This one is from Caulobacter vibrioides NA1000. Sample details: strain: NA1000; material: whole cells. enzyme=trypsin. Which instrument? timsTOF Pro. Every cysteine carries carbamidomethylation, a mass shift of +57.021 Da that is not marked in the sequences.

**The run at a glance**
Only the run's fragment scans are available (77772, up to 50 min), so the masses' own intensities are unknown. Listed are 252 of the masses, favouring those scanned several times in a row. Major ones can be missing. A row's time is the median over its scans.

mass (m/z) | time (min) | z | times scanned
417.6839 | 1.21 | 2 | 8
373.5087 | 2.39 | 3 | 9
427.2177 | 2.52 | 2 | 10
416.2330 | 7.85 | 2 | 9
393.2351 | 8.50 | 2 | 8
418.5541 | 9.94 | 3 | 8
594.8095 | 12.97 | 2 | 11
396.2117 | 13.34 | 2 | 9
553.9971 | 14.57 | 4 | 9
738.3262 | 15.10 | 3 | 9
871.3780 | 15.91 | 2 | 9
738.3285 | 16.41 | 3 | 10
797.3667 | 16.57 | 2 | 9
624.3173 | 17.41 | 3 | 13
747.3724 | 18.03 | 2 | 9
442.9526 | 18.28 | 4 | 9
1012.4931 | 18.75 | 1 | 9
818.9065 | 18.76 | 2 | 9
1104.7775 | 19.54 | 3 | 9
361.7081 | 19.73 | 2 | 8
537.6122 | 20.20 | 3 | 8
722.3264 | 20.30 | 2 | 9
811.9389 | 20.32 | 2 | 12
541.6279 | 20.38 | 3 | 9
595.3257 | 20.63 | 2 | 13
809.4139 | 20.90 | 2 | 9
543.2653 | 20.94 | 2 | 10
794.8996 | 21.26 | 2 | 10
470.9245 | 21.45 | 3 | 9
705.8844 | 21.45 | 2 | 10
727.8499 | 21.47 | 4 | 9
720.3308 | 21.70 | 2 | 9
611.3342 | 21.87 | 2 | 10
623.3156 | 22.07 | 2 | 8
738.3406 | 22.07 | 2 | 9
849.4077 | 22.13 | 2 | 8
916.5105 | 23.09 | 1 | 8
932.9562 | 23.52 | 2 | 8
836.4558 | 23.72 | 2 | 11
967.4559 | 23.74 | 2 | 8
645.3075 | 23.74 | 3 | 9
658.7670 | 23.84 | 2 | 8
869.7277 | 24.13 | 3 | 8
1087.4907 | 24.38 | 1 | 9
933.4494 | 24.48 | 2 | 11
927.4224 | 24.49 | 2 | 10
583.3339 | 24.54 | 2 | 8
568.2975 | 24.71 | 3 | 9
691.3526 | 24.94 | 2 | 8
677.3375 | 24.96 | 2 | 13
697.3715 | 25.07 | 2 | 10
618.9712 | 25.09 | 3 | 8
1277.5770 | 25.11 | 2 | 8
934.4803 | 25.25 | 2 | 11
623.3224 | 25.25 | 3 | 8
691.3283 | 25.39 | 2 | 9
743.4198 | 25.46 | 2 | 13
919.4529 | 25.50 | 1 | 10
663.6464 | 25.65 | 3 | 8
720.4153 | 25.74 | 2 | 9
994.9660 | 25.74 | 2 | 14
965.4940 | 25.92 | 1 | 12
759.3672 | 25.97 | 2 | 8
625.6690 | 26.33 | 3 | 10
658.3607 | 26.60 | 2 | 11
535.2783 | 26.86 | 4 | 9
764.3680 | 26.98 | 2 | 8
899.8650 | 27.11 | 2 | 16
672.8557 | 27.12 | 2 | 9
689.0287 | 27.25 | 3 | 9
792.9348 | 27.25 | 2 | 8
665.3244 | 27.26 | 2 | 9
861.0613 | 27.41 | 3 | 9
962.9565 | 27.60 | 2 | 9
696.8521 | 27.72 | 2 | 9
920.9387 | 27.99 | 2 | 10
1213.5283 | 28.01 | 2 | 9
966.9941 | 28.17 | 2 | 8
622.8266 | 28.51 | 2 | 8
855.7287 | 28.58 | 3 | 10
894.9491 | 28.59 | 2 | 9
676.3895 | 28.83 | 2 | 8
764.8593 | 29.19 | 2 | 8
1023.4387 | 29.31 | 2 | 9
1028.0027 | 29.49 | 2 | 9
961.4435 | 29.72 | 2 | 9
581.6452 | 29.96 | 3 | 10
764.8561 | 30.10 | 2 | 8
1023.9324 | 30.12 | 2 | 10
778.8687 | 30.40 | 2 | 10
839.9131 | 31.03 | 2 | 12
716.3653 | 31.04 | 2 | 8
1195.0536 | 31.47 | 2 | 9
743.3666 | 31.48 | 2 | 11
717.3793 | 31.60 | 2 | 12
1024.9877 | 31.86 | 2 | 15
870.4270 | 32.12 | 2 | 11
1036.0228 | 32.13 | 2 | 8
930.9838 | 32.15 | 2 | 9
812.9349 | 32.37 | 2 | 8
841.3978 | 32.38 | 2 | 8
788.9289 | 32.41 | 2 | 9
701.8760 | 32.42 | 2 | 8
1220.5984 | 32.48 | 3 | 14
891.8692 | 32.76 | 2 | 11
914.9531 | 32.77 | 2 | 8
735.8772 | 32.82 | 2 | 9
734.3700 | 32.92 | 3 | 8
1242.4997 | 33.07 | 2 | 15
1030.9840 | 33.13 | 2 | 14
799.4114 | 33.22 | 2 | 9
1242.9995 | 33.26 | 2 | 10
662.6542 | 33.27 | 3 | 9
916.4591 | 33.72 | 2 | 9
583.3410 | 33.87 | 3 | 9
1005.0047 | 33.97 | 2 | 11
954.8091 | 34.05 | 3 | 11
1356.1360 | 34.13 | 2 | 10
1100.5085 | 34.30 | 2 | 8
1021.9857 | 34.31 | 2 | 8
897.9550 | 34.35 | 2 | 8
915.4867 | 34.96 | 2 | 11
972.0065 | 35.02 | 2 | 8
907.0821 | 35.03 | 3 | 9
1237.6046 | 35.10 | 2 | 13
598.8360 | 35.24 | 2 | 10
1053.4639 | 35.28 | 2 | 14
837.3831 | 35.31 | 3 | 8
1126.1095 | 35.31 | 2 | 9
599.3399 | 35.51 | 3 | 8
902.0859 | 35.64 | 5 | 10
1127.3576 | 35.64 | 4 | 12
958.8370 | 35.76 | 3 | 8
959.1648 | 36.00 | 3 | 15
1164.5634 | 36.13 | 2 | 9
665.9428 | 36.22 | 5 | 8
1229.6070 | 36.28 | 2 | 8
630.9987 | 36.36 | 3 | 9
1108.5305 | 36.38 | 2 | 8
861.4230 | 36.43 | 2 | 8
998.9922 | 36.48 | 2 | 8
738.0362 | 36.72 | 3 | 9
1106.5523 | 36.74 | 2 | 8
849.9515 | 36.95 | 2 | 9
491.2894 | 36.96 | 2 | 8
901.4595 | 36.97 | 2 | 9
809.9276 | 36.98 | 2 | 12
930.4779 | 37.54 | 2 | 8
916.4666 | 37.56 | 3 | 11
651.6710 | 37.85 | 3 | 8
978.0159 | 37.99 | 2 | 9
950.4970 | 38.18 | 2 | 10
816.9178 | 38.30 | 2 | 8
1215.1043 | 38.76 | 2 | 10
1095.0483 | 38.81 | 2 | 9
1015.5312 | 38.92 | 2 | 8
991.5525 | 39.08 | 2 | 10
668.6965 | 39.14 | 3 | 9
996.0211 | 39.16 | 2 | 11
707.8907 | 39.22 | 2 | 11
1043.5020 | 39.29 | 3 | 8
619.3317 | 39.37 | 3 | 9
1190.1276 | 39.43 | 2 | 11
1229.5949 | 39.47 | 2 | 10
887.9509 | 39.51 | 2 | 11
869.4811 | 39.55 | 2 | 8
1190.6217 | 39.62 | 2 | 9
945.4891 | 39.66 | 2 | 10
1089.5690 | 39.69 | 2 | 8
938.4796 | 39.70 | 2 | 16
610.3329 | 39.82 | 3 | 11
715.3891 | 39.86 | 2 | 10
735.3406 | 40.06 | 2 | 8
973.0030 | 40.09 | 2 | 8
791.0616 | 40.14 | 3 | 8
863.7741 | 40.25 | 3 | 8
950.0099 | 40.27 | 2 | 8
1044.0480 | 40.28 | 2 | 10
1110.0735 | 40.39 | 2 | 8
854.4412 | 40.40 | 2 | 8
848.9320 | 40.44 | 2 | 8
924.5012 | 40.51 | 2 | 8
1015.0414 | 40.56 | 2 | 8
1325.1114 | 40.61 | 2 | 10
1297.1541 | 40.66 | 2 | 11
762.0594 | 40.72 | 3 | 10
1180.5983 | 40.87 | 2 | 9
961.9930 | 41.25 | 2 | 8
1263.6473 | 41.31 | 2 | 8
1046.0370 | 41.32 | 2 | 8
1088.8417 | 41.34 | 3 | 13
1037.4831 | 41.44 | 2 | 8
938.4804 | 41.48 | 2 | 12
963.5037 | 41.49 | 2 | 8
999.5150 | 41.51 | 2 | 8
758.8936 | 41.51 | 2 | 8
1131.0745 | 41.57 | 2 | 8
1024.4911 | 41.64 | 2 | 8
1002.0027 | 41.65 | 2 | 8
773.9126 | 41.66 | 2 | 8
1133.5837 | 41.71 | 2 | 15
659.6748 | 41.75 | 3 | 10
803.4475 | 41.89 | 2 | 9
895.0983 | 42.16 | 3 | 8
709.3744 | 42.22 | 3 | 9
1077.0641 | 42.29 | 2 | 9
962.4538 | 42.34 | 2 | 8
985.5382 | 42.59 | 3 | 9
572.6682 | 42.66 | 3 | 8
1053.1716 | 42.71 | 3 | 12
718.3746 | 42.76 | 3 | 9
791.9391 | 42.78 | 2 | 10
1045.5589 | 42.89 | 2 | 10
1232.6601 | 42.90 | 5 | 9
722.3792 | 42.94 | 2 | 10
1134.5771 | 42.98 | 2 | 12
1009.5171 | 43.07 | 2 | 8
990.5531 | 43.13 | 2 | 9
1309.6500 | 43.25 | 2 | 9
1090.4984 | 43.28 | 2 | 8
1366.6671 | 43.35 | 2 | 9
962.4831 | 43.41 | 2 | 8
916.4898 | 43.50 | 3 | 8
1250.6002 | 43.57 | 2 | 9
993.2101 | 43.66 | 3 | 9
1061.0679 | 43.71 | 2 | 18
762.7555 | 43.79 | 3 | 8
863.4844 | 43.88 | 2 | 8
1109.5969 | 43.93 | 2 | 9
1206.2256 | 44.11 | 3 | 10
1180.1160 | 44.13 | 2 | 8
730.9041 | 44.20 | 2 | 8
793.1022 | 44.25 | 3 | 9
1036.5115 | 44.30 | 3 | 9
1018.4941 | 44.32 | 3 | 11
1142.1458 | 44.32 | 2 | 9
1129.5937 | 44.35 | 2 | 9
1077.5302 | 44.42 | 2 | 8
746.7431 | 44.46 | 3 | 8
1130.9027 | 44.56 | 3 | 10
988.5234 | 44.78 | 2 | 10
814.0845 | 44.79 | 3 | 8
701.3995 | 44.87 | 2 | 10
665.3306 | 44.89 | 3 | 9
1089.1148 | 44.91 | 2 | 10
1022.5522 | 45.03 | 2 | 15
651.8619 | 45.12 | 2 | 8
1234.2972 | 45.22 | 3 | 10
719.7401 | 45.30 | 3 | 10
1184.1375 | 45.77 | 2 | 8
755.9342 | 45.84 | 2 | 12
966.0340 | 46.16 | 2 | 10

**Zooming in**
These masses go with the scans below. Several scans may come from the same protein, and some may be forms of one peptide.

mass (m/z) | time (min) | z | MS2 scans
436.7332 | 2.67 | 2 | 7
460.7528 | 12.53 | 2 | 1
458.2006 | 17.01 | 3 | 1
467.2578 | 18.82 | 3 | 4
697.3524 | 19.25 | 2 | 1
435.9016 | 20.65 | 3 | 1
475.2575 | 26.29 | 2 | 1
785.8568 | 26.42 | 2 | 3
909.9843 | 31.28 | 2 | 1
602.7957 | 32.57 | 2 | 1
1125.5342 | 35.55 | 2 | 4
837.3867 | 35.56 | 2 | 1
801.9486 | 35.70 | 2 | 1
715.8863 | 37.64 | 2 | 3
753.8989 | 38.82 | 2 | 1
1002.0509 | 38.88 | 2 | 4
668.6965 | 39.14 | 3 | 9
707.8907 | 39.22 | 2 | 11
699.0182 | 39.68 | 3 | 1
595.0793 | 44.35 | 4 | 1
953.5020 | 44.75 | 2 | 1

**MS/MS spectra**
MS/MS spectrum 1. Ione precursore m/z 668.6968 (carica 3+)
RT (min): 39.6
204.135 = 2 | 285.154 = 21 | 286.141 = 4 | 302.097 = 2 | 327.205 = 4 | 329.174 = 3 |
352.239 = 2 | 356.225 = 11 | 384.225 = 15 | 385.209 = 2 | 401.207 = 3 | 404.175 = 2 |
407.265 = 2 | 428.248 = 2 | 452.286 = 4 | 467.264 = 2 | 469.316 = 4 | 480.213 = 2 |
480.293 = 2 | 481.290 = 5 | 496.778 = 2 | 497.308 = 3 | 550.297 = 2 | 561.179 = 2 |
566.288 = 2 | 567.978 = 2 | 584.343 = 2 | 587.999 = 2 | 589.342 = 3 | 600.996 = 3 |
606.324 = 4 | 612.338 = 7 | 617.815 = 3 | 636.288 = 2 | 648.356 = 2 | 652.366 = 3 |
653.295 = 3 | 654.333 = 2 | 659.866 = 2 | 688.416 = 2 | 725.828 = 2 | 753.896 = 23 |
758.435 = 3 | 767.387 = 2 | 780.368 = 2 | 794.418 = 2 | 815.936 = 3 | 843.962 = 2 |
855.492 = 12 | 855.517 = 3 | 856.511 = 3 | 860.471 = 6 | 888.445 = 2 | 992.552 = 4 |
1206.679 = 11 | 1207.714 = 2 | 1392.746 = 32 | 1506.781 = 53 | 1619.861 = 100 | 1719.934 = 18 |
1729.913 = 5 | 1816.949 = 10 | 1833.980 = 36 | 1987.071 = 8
Identified fragments: {"y2 +GK": 204.14, "y8": 758.44, "y9 +P": 855.49, "y9 2+": 428.25, "y10 +H": 992.55, "y10 2+": 496.78, "y12 +LT": 1206.68, "y14 +GE": 1392.75, "y17 +VLN(+0.98)": 1719.93, "y17 2+": 860.47, "y18 +N": 1833.98, "b3 +GLN": 285.15, "b4 +V": 384.23, "b5 +L": 497.31, "b6 +N(+0.98)": 612.34, "y13-NH3 2+": 659.87, "y18-NH3": 1816.95, "b11-H2O 2+": 566.29, "a5": 469.32, "a6": 584.34, "LN(+0.98)G internal": 286.14, "N(+0.98)GE internal": 302.10, "LNV internal": 327.21, "VLN(+0.98)G internal": 385.21}
Best candidate: GLNVLN(+0.98)GELTHPAVAEALGK
Confidence: very likely

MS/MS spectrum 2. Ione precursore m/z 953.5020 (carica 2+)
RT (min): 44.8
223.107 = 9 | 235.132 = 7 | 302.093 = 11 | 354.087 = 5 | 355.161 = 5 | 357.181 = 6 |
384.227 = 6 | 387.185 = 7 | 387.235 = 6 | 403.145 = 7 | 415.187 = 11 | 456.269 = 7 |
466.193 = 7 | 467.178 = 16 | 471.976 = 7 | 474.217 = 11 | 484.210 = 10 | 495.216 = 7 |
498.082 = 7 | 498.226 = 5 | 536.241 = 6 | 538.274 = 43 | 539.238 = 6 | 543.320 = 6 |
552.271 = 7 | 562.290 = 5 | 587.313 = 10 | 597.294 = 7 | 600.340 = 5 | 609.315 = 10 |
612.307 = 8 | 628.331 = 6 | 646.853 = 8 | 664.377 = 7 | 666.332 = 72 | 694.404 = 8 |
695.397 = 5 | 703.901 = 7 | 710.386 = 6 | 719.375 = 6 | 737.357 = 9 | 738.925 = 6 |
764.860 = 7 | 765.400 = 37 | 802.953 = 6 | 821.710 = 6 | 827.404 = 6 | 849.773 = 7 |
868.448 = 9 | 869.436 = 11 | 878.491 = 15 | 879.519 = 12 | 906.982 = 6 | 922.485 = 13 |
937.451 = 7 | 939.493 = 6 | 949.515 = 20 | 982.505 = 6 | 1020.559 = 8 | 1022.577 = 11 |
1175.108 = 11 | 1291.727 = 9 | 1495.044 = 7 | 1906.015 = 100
Identified fragments: {"y4": 538.27, "y5 +A": 609.32, "y6 +G": 666.33, "y7 +V": 765.40, "y8 +L": 878.49, "y9 +A": 949.52, "y10 +A": 1020.56, "y13 +GTL": 1291.73, "y16 2+ +LSI": 802.95, "b3 +GED": 302.09, "b4 +L": 415.19, "b5-H2O": 484.21, "b6-H2O": 597.29, "b9-H2O": 868.45, "b10-H2O": 939.49, "a4": 387.19, "p": 1906.02, "GAPE internal": 355.16}
Best candidate: GEDLSIGTLAALVGAPEHR
Confidence: near certain

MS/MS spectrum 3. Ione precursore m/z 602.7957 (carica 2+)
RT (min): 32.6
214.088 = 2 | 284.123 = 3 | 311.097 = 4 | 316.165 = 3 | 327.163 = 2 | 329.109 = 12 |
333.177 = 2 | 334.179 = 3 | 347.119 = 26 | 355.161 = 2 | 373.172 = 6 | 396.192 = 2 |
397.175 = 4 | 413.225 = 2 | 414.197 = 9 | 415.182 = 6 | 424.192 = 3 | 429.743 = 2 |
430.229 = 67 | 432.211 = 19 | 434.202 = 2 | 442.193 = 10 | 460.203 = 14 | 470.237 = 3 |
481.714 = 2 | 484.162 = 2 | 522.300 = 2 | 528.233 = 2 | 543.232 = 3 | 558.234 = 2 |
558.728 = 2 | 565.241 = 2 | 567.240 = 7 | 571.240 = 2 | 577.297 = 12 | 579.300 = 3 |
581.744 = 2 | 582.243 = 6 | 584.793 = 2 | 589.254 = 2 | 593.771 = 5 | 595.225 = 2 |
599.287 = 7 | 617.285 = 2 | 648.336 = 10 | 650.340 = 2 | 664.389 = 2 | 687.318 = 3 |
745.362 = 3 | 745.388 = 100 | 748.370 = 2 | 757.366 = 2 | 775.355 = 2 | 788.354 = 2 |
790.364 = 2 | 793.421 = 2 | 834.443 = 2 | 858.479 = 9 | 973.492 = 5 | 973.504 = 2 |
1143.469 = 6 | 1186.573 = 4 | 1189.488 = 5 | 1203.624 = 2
Identified fragments: {"y3 +GEK": 333.18, "y4 +P": 430.23, "y5 +F": 577.30, "y6 +A": 648.34, "y7 +P": 745.39, "y8 +L": 858.48, "y8 2+": 429.74, "y9 +D": 973.50, "b4": 347.12, "b5 +L": 460.20, "b8 +PAF": 775.36, "b4-H2O": 329.11, "b5-H2O": 442.19, "a5": 432.21, "PGE internal": 284.12, "PAF internal": 316.17, "GSDL internal": 373.17, "PAFPG internal": 470.24, "PAFPGE internal": 599.29}
Best candidate: SGSDLPAFPGEK
Confidence: near certain

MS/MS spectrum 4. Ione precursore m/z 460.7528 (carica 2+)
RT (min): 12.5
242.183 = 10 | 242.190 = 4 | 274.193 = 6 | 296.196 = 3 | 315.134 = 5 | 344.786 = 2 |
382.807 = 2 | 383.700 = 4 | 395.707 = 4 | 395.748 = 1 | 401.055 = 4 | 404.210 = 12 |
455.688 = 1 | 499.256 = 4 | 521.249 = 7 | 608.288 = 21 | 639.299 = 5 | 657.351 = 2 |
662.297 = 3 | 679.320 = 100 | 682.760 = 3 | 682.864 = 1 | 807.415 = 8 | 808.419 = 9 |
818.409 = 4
Identified fragments: {"y2 +VR": 274.19, "y4 +CS": 521.25, "y5 +S": 608.29, "y6 +A": 679.32, "y7 +K": 807.42, "y7 2+": 404.21, "b2 +LK": 242.19, "y6-NH3": 662.30, "b3-NH3": 296.20}
Best candidate: LKASCSVR
Confidence: near certain

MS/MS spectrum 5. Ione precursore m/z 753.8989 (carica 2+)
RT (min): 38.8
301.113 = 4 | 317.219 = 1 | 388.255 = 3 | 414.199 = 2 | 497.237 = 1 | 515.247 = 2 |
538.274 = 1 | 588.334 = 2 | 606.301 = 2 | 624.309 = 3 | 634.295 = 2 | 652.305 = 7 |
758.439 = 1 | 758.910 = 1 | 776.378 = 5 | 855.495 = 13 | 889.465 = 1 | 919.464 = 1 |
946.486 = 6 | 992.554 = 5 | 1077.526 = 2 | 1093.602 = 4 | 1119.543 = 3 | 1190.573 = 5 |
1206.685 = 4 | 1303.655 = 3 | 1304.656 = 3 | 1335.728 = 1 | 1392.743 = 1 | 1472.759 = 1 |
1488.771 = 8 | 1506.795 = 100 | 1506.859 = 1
Relative to scan 1, this peptide measures about 497.29 Da lighter. Recurring here: that scan's y8, y9, y10, y12 and y14.
Identified fragments: {"y3 +LGK": 317.22, "y4 +A": 388.26, "y6 +AE": 588.33, "y8 +AV": 758.44, "y9 +P": 855.50, "y10 +H": 992.55, "y11 +T": 1093.60, "y12 +L": 1206.69, "y13 +E": 1335.73, "y14 +G": 1392.74, "b3 +NGE": 301.11, "b4 +L": 414.20, "b5 +T": 515.25, "b6 +H": 652.31, "b9 +PAV": 919.46, "b11 +AE": 1119.54, "b12 +A": 1190.57, "b13 +L": 1303.66, "b5-H2O": 497.24, "b6-H2O": 634.30, "a6": 624.31, "p": 1506.80, "b13 M+1": 1304.66}
Best candidate: NGELTHPAVAEALGK
Confidence: near certain

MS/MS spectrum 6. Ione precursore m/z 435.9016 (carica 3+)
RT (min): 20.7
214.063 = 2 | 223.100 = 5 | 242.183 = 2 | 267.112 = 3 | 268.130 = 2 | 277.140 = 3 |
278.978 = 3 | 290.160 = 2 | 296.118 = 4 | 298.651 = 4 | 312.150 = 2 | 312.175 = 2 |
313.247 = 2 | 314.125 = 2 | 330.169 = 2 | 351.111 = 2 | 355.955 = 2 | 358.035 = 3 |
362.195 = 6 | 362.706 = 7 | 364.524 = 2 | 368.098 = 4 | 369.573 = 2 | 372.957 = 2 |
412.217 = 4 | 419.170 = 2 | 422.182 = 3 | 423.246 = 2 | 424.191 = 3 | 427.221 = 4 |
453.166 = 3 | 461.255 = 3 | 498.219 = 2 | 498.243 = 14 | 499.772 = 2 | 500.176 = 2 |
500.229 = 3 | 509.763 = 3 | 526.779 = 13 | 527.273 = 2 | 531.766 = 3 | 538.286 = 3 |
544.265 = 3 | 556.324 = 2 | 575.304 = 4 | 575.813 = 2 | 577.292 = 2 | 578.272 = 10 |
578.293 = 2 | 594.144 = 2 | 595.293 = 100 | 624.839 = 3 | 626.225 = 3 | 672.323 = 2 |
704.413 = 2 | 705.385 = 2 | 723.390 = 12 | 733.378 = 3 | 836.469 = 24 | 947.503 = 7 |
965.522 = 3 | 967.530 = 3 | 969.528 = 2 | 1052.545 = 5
Identified fragments: {"y2 +HR": 312.18, "y4 +GE": 498.24, "y5 +P": 595.29, "y6 +K": 723.39, "y6 2+": 362.20, "y7 +I": 836.47, "y8 +E": 965.52, "y9 +S": 1052.55, "y9 2+": 526.78, "y10 2+ +P": 575.30, "y11 2+ +V": 624.84, "y3-NH3": 424.19, "y5-H2O": 577.29, "y5-NH3": 578.27, "y6-H2O": 705.39, "y8-H2O": 947.50, "SEI internal": 330.17, "KPGE internal": 412.22, "PSEI internal": 427.22}
Best candidate: GVPSEIKPGEHR
Confidence: near certain

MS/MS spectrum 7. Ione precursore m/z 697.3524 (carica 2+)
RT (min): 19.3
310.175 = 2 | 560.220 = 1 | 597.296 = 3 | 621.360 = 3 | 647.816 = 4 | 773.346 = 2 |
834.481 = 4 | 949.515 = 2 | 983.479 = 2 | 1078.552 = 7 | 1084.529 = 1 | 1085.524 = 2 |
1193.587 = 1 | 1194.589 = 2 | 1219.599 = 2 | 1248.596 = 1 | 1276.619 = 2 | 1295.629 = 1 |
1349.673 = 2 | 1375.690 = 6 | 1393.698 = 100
Identified fragments: {"y2 +YK": 310.18, "y5 +PLT": 621.36, "y7 +GR": 834.48, "y8 +D": 949.52, "y9 +E": 1078.55, "y10 +D": 1193.59, "y10 2+": 597.30, "y11 2+ +T": 647.82, "b5": 560.22, "b7 +GR": 773.35, "b9 +PL": 983.48, "b10 +T": 1084.53, "y11-H2O": 1276.62, "p": 1393.70}
Best candidate: VTDEDGRPLTYK
Confidence: near certain

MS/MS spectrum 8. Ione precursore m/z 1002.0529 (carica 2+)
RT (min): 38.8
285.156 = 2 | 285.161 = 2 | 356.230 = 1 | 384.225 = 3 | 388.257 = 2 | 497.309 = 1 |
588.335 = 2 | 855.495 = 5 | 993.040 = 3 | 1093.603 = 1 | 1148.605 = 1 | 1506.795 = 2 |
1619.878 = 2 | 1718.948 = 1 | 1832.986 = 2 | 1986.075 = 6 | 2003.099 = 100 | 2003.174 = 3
Relative to scan 1, the neutral mass is about 0.98 Da lighter. Shared peaks include that scan's b3, b4, b5 and y9. Moved by the same mass: scan 1's y17 to 1718.95, y18 to 1832.99.
Identified fragments: {"y4": 388.26, "y6 +AE": 588.34, "y9 +PAV": 855.50, "y11 +TH": 1093.60, "y15": 1506.80, "y16 +L": 1619.88, "y17 +V": 1718.95, "y18 +N": 1832.99, "b3 +GLN": 285.16, "b4 +V": 384.23, "b5 +L": 497.31, "b11": 1148.61, "a4": 356.23, "p-H2O 2+": 993.04, "p": 2003.10}
Best candidate: GLNVLNGELTHPAVAEALGK
Confidence: very likely

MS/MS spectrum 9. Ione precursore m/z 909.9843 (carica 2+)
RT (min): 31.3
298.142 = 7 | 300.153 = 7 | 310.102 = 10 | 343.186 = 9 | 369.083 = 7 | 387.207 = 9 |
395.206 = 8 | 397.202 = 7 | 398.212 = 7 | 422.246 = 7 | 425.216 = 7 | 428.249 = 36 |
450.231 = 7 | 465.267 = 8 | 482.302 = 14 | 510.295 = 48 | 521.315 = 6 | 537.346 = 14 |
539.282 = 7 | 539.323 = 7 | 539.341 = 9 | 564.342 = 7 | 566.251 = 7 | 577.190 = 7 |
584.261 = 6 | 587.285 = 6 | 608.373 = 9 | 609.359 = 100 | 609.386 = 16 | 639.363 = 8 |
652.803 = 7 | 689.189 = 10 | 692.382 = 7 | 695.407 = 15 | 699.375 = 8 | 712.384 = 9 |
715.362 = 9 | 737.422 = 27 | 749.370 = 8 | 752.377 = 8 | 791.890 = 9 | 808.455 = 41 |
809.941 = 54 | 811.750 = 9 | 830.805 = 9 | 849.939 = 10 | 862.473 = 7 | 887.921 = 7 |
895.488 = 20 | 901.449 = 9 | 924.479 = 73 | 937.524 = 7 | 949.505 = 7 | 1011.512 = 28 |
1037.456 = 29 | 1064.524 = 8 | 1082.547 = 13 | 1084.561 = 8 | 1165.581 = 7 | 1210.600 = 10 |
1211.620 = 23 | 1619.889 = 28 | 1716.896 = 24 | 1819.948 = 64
Identified fragments: {"y4": 428.25, "y10": 924.48, "y11 +S": 1011.51, "y12 +A": 1082.55, "y13 +Q": 1210.60, "y17 2+": 809.94, "b3 +AEP": 298.14, "b4 +V": 397.20, "b5 +L": 510.30, "b6 +V": 609.36, "b7 +Q": 737.42, "b8 +A": 808.46, "b9 +S": 895.49, "y12-H2O": 1064.52, "PVLVQA internal": 608.37}
Best candidate: AEPVLVQASPAAGEAPSPK
Confidence: near certain

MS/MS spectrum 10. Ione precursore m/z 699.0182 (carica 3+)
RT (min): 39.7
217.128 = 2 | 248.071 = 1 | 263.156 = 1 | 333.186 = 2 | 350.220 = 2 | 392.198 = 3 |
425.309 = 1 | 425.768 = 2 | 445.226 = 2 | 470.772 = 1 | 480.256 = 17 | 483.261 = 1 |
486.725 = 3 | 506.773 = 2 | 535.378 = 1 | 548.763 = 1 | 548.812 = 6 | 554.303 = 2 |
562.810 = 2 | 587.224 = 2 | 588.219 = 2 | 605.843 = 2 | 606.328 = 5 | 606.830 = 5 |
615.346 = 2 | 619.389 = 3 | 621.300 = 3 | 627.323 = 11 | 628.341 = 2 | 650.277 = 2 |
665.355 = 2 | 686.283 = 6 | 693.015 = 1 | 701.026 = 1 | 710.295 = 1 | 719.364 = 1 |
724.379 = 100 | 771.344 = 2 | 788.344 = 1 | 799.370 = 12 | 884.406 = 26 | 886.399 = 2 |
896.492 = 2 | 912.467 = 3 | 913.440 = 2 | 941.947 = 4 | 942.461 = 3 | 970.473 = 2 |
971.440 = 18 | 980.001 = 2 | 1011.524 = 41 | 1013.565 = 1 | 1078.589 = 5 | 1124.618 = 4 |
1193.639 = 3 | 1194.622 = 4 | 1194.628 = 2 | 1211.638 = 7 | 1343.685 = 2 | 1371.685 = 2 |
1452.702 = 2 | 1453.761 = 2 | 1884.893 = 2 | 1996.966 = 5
Identified fragments: {"y3 +ASR": 333.19, "y4 +F": 480.26, "y5 +F": 627.32, "y6 +P": 724.38, "y7 +C": 884.41, "y8 +S": 971.44, "y16 2+": 941.95, "b4": 425.31, "b6 +HG": 619.39, "b8 +YN": 896.49, "b9 +D": 1011.52, "b10 +L": 1124.62, "b10 2+": 562.81, "b11 +S": 1211.64, "b11 2+": 606.33, "b12 +C": 1371.69, "b10-NH3 2+": 554.30, "b11-H2O": 1193.64, "b11-NH3": 1194.62, "p-H2O 3+": 693.02, "SC internal": 248.07, "IVH internal": 350.22, "PFF internal": 392.20, "b11 2+ M+1": 606.83}
Best candidate: VLIVHGYNDLSCPFFASR
Confidence: near certain

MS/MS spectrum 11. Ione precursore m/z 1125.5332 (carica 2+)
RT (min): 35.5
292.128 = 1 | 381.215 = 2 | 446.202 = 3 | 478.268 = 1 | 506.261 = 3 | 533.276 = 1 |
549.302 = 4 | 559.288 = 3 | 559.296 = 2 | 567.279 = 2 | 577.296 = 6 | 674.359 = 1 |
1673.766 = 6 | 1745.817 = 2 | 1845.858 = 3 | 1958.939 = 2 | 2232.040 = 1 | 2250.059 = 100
Identified fragments: {"y3 +YAK": 381.22, "y5 +GE": 567.28, "y15": 1673.77, "y17 +TA": 1845.86, "y18 +L": 1958.94, "b3 +GYA": 292.13, "b5 +LT": 506.26, "b6 +A": 577.30, "b7 +P": 674.36, "b6-H2O": 559.29, "a5": 478.27, "a6": 549.30, "p": 2250.06}
Best candidate: GYALTAPLTEDGHIDEGEYAK
Confidence: very likely

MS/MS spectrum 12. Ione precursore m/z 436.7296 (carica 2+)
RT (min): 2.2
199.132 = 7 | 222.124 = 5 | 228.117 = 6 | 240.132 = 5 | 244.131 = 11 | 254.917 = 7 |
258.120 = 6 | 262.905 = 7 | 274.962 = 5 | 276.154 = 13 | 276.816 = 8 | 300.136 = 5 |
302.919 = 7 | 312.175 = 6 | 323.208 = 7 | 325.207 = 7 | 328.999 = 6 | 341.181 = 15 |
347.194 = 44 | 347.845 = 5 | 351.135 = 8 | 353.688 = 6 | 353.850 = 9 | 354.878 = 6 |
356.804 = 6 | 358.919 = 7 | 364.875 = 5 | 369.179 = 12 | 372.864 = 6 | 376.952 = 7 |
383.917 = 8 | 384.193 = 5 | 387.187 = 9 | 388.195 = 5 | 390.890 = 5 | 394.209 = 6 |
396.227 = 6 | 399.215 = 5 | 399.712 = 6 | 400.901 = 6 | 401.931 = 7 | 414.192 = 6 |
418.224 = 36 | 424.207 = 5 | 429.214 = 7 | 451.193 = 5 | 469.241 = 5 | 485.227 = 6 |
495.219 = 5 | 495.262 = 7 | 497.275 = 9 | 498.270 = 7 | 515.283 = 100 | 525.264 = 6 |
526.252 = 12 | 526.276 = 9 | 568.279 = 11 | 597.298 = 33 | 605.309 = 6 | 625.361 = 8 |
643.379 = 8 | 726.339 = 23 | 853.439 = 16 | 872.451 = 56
Identified fragments: {"y2 +EK": 276.15, "y3 +A": 347.19, "y4 +A": 418.22, "y5 +P": 515.28, "y6 +K": 643.38, "b5 2+": 228.12, "b6 +A": 526.25, "b7 +A": 597.30, "b8 +E": 726.34, "y5-H2O": 497.28, "y6-H2O": 625.36, "y8-H2O 2+": 399.22, "a6": 498.27, "p": 872.45, "PAA internal": 240.13, "DK internal": 244.13, "DKP internal": 341.18, "PAAE internal": 369.18}
Best candidate: GGDKPAAEK
Confidence: near certain

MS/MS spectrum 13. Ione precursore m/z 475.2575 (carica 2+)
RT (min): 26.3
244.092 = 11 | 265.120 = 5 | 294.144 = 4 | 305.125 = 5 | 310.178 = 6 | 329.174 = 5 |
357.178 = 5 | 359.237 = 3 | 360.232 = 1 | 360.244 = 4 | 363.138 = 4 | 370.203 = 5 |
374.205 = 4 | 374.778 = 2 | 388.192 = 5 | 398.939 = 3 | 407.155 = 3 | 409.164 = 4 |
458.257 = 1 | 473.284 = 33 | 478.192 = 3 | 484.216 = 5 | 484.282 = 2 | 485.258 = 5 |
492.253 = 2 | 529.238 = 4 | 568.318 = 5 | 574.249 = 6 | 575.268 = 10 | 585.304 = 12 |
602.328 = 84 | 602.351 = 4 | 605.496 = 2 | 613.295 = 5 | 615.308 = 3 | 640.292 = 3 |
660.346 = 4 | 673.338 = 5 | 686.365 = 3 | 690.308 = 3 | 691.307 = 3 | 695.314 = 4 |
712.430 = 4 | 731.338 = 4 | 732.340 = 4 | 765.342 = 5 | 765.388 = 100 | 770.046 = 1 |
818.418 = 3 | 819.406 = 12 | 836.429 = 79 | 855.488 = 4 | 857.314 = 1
Identified fragments: {"y3 +LAR": 359.24, "y4 +N": 473.28, "y5 +E": 602.33, "y6 +Y": 765.39, "y7 +A": 836.43, "y5-NH3": 585.30, "y7-H2O": 818.42, "y7-NH3": 819.41, "b5-NH3": 574.25, "EN internal": 244.09, "ENL internal": 357.18, "YEN internal": 407.16, "AYEN internal": 478.19}
Best candidate: LAYENLAR
Confidence: near certain

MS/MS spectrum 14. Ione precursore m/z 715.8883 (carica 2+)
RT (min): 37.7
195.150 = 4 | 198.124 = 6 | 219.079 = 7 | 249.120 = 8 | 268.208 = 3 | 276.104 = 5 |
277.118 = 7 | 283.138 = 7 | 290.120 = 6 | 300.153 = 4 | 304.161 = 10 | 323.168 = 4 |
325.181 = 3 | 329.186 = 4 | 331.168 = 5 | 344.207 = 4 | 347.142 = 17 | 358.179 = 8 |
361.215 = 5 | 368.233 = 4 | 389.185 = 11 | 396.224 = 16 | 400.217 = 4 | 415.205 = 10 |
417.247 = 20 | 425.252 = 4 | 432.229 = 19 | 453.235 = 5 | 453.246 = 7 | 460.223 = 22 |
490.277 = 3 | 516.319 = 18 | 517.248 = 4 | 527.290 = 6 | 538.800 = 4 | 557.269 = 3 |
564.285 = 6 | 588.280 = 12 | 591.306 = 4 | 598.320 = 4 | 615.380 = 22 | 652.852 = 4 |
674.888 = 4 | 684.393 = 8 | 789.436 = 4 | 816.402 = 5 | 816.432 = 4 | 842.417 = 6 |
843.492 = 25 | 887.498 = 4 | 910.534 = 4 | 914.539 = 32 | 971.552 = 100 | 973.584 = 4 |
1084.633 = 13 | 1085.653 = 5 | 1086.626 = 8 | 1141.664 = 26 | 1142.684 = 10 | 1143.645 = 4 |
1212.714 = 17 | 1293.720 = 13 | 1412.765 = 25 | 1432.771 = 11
Identified fragments: {"y2 +ER": 304.16, "y3 +L": 417.25, "y4 +V": 516.32, "y5 +V": 615.38, "y7 +EV": 843.49, "y8 +A": 914.54, "y9 +G": 971.55, "y10 +L": 1084.63, "y11 +G": 1141.66, "y12 +A": 1212.71, "b2 +M(+15.99)A": 219.08, "b3 +A": 290.12, "b4 +G": 347.14, "b5 +L": 460.22, "b6 +G": 517.25, "b7 +A": 588.28, "b9 +EV": 816.40, "y3-NH3": 400.22, "b4-CH4SO": 283.14, "b5-CH4SO": 396.22, "b6-CH4SO": 453.25, "a5": 432.23}
Best candidate: M(+15.99)AAGLGAEVVVLER
Confidence: near certain

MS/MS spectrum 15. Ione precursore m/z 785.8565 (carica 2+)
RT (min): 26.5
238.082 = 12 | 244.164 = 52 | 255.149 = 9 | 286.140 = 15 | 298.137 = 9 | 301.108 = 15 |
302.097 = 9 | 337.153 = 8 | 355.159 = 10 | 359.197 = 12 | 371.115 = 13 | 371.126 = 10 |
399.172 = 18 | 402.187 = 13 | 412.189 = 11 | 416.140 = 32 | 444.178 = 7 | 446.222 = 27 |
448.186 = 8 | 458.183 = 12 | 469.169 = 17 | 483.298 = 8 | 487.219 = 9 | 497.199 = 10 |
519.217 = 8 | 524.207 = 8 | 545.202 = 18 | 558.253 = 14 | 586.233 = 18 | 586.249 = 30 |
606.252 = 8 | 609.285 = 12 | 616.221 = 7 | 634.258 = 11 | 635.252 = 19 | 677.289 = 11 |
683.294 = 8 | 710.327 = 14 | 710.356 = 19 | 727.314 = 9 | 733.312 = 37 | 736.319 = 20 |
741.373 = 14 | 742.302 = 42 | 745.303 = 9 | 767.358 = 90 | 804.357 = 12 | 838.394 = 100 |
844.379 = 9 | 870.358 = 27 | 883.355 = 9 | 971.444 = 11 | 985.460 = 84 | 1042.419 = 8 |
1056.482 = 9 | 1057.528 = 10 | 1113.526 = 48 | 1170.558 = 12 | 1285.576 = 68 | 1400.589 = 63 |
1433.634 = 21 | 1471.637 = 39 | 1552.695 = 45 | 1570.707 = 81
Identified fragments: {"y7": 767.36, "y14": 1471.64, "y14 2+": 736.32, "b8": 804.36, "y14-H2O 2+": 727.31, "p": 1570.71}
Best candidate: VQFGAEGDSPSDFSK
Confidence: toss-up

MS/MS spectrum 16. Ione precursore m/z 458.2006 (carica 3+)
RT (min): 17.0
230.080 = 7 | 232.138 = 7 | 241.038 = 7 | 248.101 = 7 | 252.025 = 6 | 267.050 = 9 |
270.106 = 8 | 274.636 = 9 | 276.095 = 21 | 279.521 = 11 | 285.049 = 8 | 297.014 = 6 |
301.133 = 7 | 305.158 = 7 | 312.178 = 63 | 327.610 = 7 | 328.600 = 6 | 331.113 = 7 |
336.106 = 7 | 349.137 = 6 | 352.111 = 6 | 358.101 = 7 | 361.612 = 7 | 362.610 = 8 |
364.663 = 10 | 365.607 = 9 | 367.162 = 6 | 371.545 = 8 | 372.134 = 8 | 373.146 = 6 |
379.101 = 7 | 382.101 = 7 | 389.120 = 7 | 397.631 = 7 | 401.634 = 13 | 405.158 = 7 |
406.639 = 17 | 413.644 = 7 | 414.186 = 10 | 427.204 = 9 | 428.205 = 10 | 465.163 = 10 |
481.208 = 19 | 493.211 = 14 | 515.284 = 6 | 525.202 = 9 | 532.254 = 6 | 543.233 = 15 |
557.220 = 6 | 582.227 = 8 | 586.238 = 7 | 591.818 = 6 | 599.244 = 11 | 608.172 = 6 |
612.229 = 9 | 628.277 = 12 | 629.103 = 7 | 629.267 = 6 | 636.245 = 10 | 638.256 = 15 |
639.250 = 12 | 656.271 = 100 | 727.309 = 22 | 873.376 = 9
Identified fragments: {"y2 +HR": 312.18, "y3 +D": 427.20, "y6 +GGD": 656.27, "y7 +A": 727.31, "y4-NH3": 525.20, "y5-NH3": 582.23, "y6-H2O": 638.26, "y6-NH3": 639.25, "y9-H2O 2+": 493.21, "b5-H2O": 481.21, "b6-H2O": 628.28}
Best candidate: NPGTEFAGGDDHR
Confidence: very likely

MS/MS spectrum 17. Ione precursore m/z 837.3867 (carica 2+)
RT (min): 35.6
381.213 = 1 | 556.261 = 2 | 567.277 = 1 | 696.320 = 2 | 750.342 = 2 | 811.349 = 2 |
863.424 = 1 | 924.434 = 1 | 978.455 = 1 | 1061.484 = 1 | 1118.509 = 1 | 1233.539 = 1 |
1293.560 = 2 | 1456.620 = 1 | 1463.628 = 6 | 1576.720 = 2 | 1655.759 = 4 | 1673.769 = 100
Identified fragments: {"y3 +YAK": 381.21, "y5 +GE": 567.28, "y6 +E": 696.32, "y7 +D": 811.35, "y8 +I": 924.43, "y9 +H": 1061.48, "y10 +G": 1118.51, "y11 +D": 1233.54, "y13 +TE": 1463.63, "y14 +L": 1576.72, "b5": 556.26, "b7 +GH": 750.34, "b8 +I": 863.42, "b9 +D": 978.46, "b12 +EGE": 1293.56, "b13 +Y": 1456.62, "p": 1673.77}
Best candidate: PLTEDGHIDEGEYAK
Confidence: near certain

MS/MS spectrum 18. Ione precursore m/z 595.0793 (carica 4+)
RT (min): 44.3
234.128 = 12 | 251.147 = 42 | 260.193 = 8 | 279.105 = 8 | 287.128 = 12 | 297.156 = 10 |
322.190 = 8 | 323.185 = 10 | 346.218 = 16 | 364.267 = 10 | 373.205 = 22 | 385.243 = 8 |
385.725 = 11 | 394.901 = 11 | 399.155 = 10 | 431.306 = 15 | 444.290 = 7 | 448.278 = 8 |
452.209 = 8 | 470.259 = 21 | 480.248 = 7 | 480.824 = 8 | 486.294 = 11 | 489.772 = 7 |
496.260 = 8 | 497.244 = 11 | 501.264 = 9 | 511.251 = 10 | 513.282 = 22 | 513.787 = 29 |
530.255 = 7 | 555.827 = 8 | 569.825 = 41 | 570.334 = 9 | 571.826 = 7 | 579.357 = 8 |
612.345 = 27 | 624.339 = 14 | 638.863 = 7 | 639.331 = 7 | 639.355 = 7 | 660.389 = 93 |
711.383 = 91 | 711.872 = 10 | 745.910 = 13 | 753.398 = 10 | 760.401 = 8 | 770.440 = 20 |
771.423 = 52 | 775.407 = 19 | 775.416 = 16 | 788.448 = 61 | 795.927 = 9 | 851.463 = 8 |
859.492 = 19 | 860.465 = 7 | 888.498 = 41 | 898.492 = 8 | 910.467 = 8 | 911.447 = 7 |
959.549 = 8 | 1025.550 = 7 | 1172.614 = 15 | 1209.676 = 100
Identified fragments: {"y2 +LK": 260.19, "y6": 660.39, "y7 +Q": 788.45, "y8 +A": 859.49, "b2 +HI": 251.15, "b5 +LFT": 612.35, "b6 +Y": 775.42, "b7 +L": 888.50, "b8 +H": 1025.55, "b8 2+": 513.28, "b9 2+ +L": 569.83, "b10 +A": 1209.68, "b12 2+ +PD": 711.38, "y6-NH3 2+": 322.19, "y7-H2O": 770.44, "y7-NH3": 771.42, "y7-H2O 2+": 385.73, "y9-NH3 2+": 470.26, "b3-H2O": 346.22, "PAQ internal": 297.16}
Best candidate: HILFTYLHLAPDPAQTEGLLK
Confidence: near certain

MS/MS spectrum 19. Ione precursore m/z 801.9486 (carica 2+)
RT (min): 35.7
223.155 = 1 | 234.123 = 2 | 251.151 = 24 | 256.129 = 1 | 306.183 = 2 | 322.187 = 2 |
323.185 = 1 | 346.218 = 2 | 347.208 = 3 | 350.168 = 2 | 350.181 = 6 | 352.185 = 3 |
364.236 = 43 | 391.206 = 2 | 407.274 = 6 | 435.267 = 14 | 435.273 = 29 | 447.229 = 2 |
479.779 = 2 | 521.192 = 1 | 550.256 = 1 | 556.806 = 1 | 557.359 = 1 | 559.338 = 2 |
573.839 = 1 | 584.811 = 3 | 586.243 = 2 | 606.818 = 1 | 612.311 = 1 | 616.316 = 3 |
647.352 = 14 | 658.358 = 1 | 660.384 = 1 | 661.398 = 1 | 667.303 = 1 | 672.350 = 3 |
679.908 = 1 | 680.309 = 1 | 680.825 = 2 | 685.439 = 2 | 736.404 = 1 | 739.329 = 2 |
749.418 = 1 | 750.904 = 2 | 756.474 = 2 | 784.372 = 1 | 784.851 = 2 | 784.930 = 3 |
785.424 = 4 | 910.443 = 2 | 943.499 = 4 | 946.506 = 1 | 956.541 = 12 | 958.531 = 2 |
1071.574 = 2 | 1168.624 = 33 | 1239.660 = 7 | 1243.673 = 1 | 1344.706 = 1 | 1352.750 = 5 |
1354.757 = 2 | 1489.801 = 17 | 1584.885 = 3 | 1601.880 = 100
Relative to scan 18, this peptide measures about 774.41 Da lighter. Recurring here: scan 18's y6. Moved by the same mass: scan 18's b8 to 251.15 (b2 here), b10 to 435.27 (b4 here).
Identified fragments: {"y5": 559.34, "y6 +T": 660.38, "y9 +PAQ": 956.54, "y10 +D": 1071.57, "y11 +P": 1168.62, "y11 2+": 584.81, "y12 +A": 1239.66, "y13 +L": 1352.75, "y14 +H": 1489.80, "b2 +LH": 251.15, "b3 +L": 364.24, "b4 +A": 435.27, "b6 +PD": 647.35, "b9 +PAQ": 943.50, "b13 2+": 672.35, "y14-H2O 2+": 736.40, "b3-H2O": 346.22, "a2": 223.16, "HLA internal": 322.19}
Best candidate: LHLAPDPAQTEGLLK
Confidence: near certain

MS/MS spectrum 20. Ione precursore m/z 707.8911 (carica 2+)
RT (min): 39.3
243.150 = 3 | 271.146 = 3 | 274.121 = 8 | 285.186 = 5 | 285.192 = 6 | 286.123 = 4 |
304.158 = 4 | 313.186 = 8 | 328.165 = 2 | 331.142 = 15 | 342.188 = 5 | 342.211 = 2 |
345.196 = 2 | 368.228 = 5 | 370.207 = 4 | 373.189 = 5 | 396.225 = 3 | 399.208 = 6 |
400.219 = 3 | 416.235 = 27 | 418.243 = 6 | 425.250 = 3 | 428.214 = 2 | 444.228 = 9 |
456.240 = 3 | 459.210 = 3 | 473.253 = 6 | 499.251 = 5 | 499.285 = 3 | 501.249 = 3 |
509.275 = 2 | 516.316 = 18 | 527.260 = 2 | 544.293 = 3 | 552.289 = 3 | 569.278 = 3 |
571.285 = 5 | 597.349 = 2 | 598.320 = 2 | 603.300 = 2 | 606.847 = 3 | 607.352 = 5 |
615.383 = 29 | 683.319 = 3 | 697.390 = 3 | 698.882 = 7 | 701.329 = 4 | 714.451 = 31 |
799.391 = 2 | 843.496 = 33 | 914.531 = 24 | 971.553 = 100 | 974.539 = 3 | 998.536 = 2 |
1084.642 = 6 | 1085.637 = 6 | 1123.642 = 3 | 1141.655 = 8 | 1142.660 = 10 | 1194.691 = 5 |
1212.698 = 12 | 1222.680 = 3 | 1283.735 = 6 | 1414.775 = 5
Against scan 14, this peptide measures about 15.99 Da lighter. The peaks in common include scan 14's y4, y5, y7, y8, y9, y10, y11 and y12. Shifted by that mass: scan 14's b3 to 274.12, b4 to 331.14, b5 to 444.23, b6 to 501.25.
Identified fragments: {"y2 +ER": 304.16, "y4 +VL": 516.32, "y5 +V": 615.38, "y6 +V": 714.45, "y7 +E": 843.50, "y8 +A": 914.53, "y9 +G": 971.55, "y10 +L": 1084.64, "y11 +G": 1141.66, "y12 +A": 1212.70, "y12 2+": 606.85, "y13 +A": 1283.74, "b3 +MAA": 274.12, "b4 +G": 331.14, "b5 +L": 444.23, "b6 +G": 501.25, "b8 +AE": 701.33, "b11 +VVV": 998.54, "y3-NH3": 400.22, "y4-NH3": 499.29, "y11-H2O": 1123.64, "y12-H2O": 1194.69, "b8-H2O": 683.32, "a5": 416.24, "a6": 473.25, "p-H2O 2+": 698.88, "p": 1414.78, "AAGL internal": 313.19, "y10 M+1": 1085.64, "y11 M+1": 1142.66}
Best candidate: MAAGLGAEVVVLER
Confidence: near certain

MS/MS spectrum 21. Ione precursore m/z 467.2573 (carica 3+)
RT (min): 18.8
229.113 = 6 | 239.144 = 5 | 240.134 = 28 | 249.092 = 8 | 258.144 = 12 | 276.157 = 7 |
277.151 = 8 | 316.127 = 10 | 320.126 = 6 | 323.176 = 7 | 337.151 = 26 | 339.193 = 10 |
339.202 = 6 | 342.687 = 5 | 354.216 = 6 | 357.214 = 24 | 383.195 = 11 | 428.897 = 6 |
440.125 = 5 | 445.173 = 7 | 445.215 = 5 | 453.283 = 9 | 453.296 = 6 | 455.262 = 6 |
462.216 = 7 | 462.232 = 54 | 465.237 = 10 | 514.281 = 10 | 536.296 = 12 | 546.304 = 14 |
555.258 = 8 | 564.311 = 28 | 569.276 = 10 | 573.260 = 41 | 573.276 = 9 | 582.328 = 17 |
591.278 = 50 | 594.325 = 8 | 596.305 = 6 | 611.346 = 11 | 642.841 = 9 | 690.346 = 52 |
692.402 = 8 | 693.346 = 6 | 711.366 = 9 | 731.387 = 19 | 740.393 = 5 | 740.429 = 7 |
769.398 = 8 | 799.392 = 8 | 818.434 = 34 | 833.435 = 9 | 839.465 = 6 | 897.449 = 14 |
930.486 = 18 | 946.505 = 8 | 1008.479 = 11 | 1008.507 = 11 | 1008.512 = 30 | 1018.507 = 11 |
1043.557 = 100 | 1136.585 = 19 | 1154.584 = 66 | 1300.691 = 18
Identified fragments: {"y2 +EK": 276.16, "y3 +W": 462.23, "y4 +E": 591.28, "y5 +V": 690.35, "y6 +K": 818.43, "y7 +Q": 946.51, "y8 +P": 1043.56, "y10 +KE": 1300.69, "b3 +VKE": 357.21, "b5 +PQ": 582.33, "y2-H2O": 258.14, "y3-NH3": 445.22, "y4-H2O": 573.26, "y7-NH3 2+": 465.24, "y9-H2O": 1154.58, "b3-H2O": 339.20, "b5-H2O": 564.31, "b6-H2O": 692.40, "EW internal": 316.13, "PQK internal": 354.22, "EWE internal": 445.17, "PQKV internal": 453.28}
Best candidate: VKEPQKVEWEK
Confidence: near certain

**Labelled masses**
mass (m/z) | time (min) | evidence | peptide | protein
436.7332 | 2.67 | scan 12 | GGDKPAAEK | Carboxypeptidase S1 (A0A0H3CDB9)
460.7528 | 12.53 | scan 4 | LKASCSVR | Uncharacterized protein (A0A0H3C9L7)
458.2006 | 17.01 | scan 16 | NPGTEFAGGDDHR | Uncharacterized protein (A0A0H3C9L7)
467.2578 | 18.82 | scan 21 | VKEPQKVEWEK | Alanine dehydrogenase (A0A0H3CC84)
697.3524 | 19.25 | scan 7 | VTDEDGRPLTYK | Uncharacterized protein (A0A0H3C9L7)
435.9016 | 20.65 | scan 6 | GVPSEIKPGEHR | Alanine dehydrogenase (A0A0H3CC84)
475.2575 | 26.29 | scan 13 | LAYENLAR | cpaH
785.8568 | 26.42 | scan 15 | VQFGAEGDSPSDFSK (uncertain) | Carboxypeptidase S1 (A0A0H3CDB9), if the peptide is right
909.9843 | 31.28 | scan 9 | AEPVLVQASPAAGEAPSPK | AraC-family transcriptional regulator (A0A0H3CA73)
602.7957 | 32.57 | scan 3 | SGSDLPAFPGEK | Carboxypeptidase S1 (A0A0H3CDB9)
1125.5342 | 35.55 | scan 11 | GYALTAPLTEDGHIDEGEYAK | Uncharacterized protein (A0A0H3C9L7)
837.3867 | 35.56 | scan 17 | PLTEDGHIDEGEYAK | Uncharacterized protein (A0A0H3C9L7)
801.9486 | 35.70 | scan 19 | LHLAPDPAQTEGLLK | Alanine dehydrogenase (A0A0H3CC84)
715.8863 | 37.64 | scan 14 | M(+15.99)AAGLGAEVVVLER | Alanine dehydrogenase (A0A0H3CC84)
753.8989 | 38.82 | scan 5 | NGELTHPAVAEALGK | Alanine dehydrogenase (A0A0H3CC84)
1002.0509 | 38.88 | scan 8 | GLNVLNGELTHPAVAEALGK | Alanine dehydrogenase (A0A0H3CC84)
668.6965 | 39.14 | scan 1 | GLNVLN(+0.98)GELTHPAVAEALGK | Alanine dehydrogenase (A0A0H3CC84)
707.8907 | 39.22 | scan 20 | MAAGLGAEVVVLER | Alanine dehydrogenase (A0A0H3CC84)
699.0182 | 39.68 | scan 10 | VLIVHGYNDLSCPFFASR | Carboxypeptidase S1 (A0A0H3CDB9)
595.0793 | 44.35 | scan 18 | HILFTYLHLAPDPAQTEGLLK | Alanine dehydrogenase (A0A0H3CC84)
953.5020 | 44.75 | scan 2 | GEDLSIGTLAALVGAPEHR | AraC-family transcriptional regulator (A0A0H3CA73)

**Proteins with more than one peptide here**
- Scans 1, 5, 6, 8, 14, 18, 19, 20 and 21: 7 peptides of Alanine dehydrogenase (CCNA_03689, A0A0H3CC84). These scans cover residues 4-15, 74-84, 89-109, 186-199 and 341-360 of its 370 residues.
- Scans 2 and 9: 2 peptides of AraC-family transcriptional regulator (CCNA_01744, A0A0H3CA73). These scans cover residues 207-225 and 255-273 of its 370 residues.
- Scans 3, 10 and 12: 3 peptides of Carboxypeptidase S1 (CCNA_03531, A0A0H3CDB9). These scans cover residues 34-54 and 441-458 of its 504 residues. Scan 15 may belong here too.
- Scans 4, 7, 11, 16 and 17: 5 peptides of Uncharacterized protein (CCNA_01520, A0A0H3C9L7). These scans cover residues 13-54 and 105-116 of its 124 residues.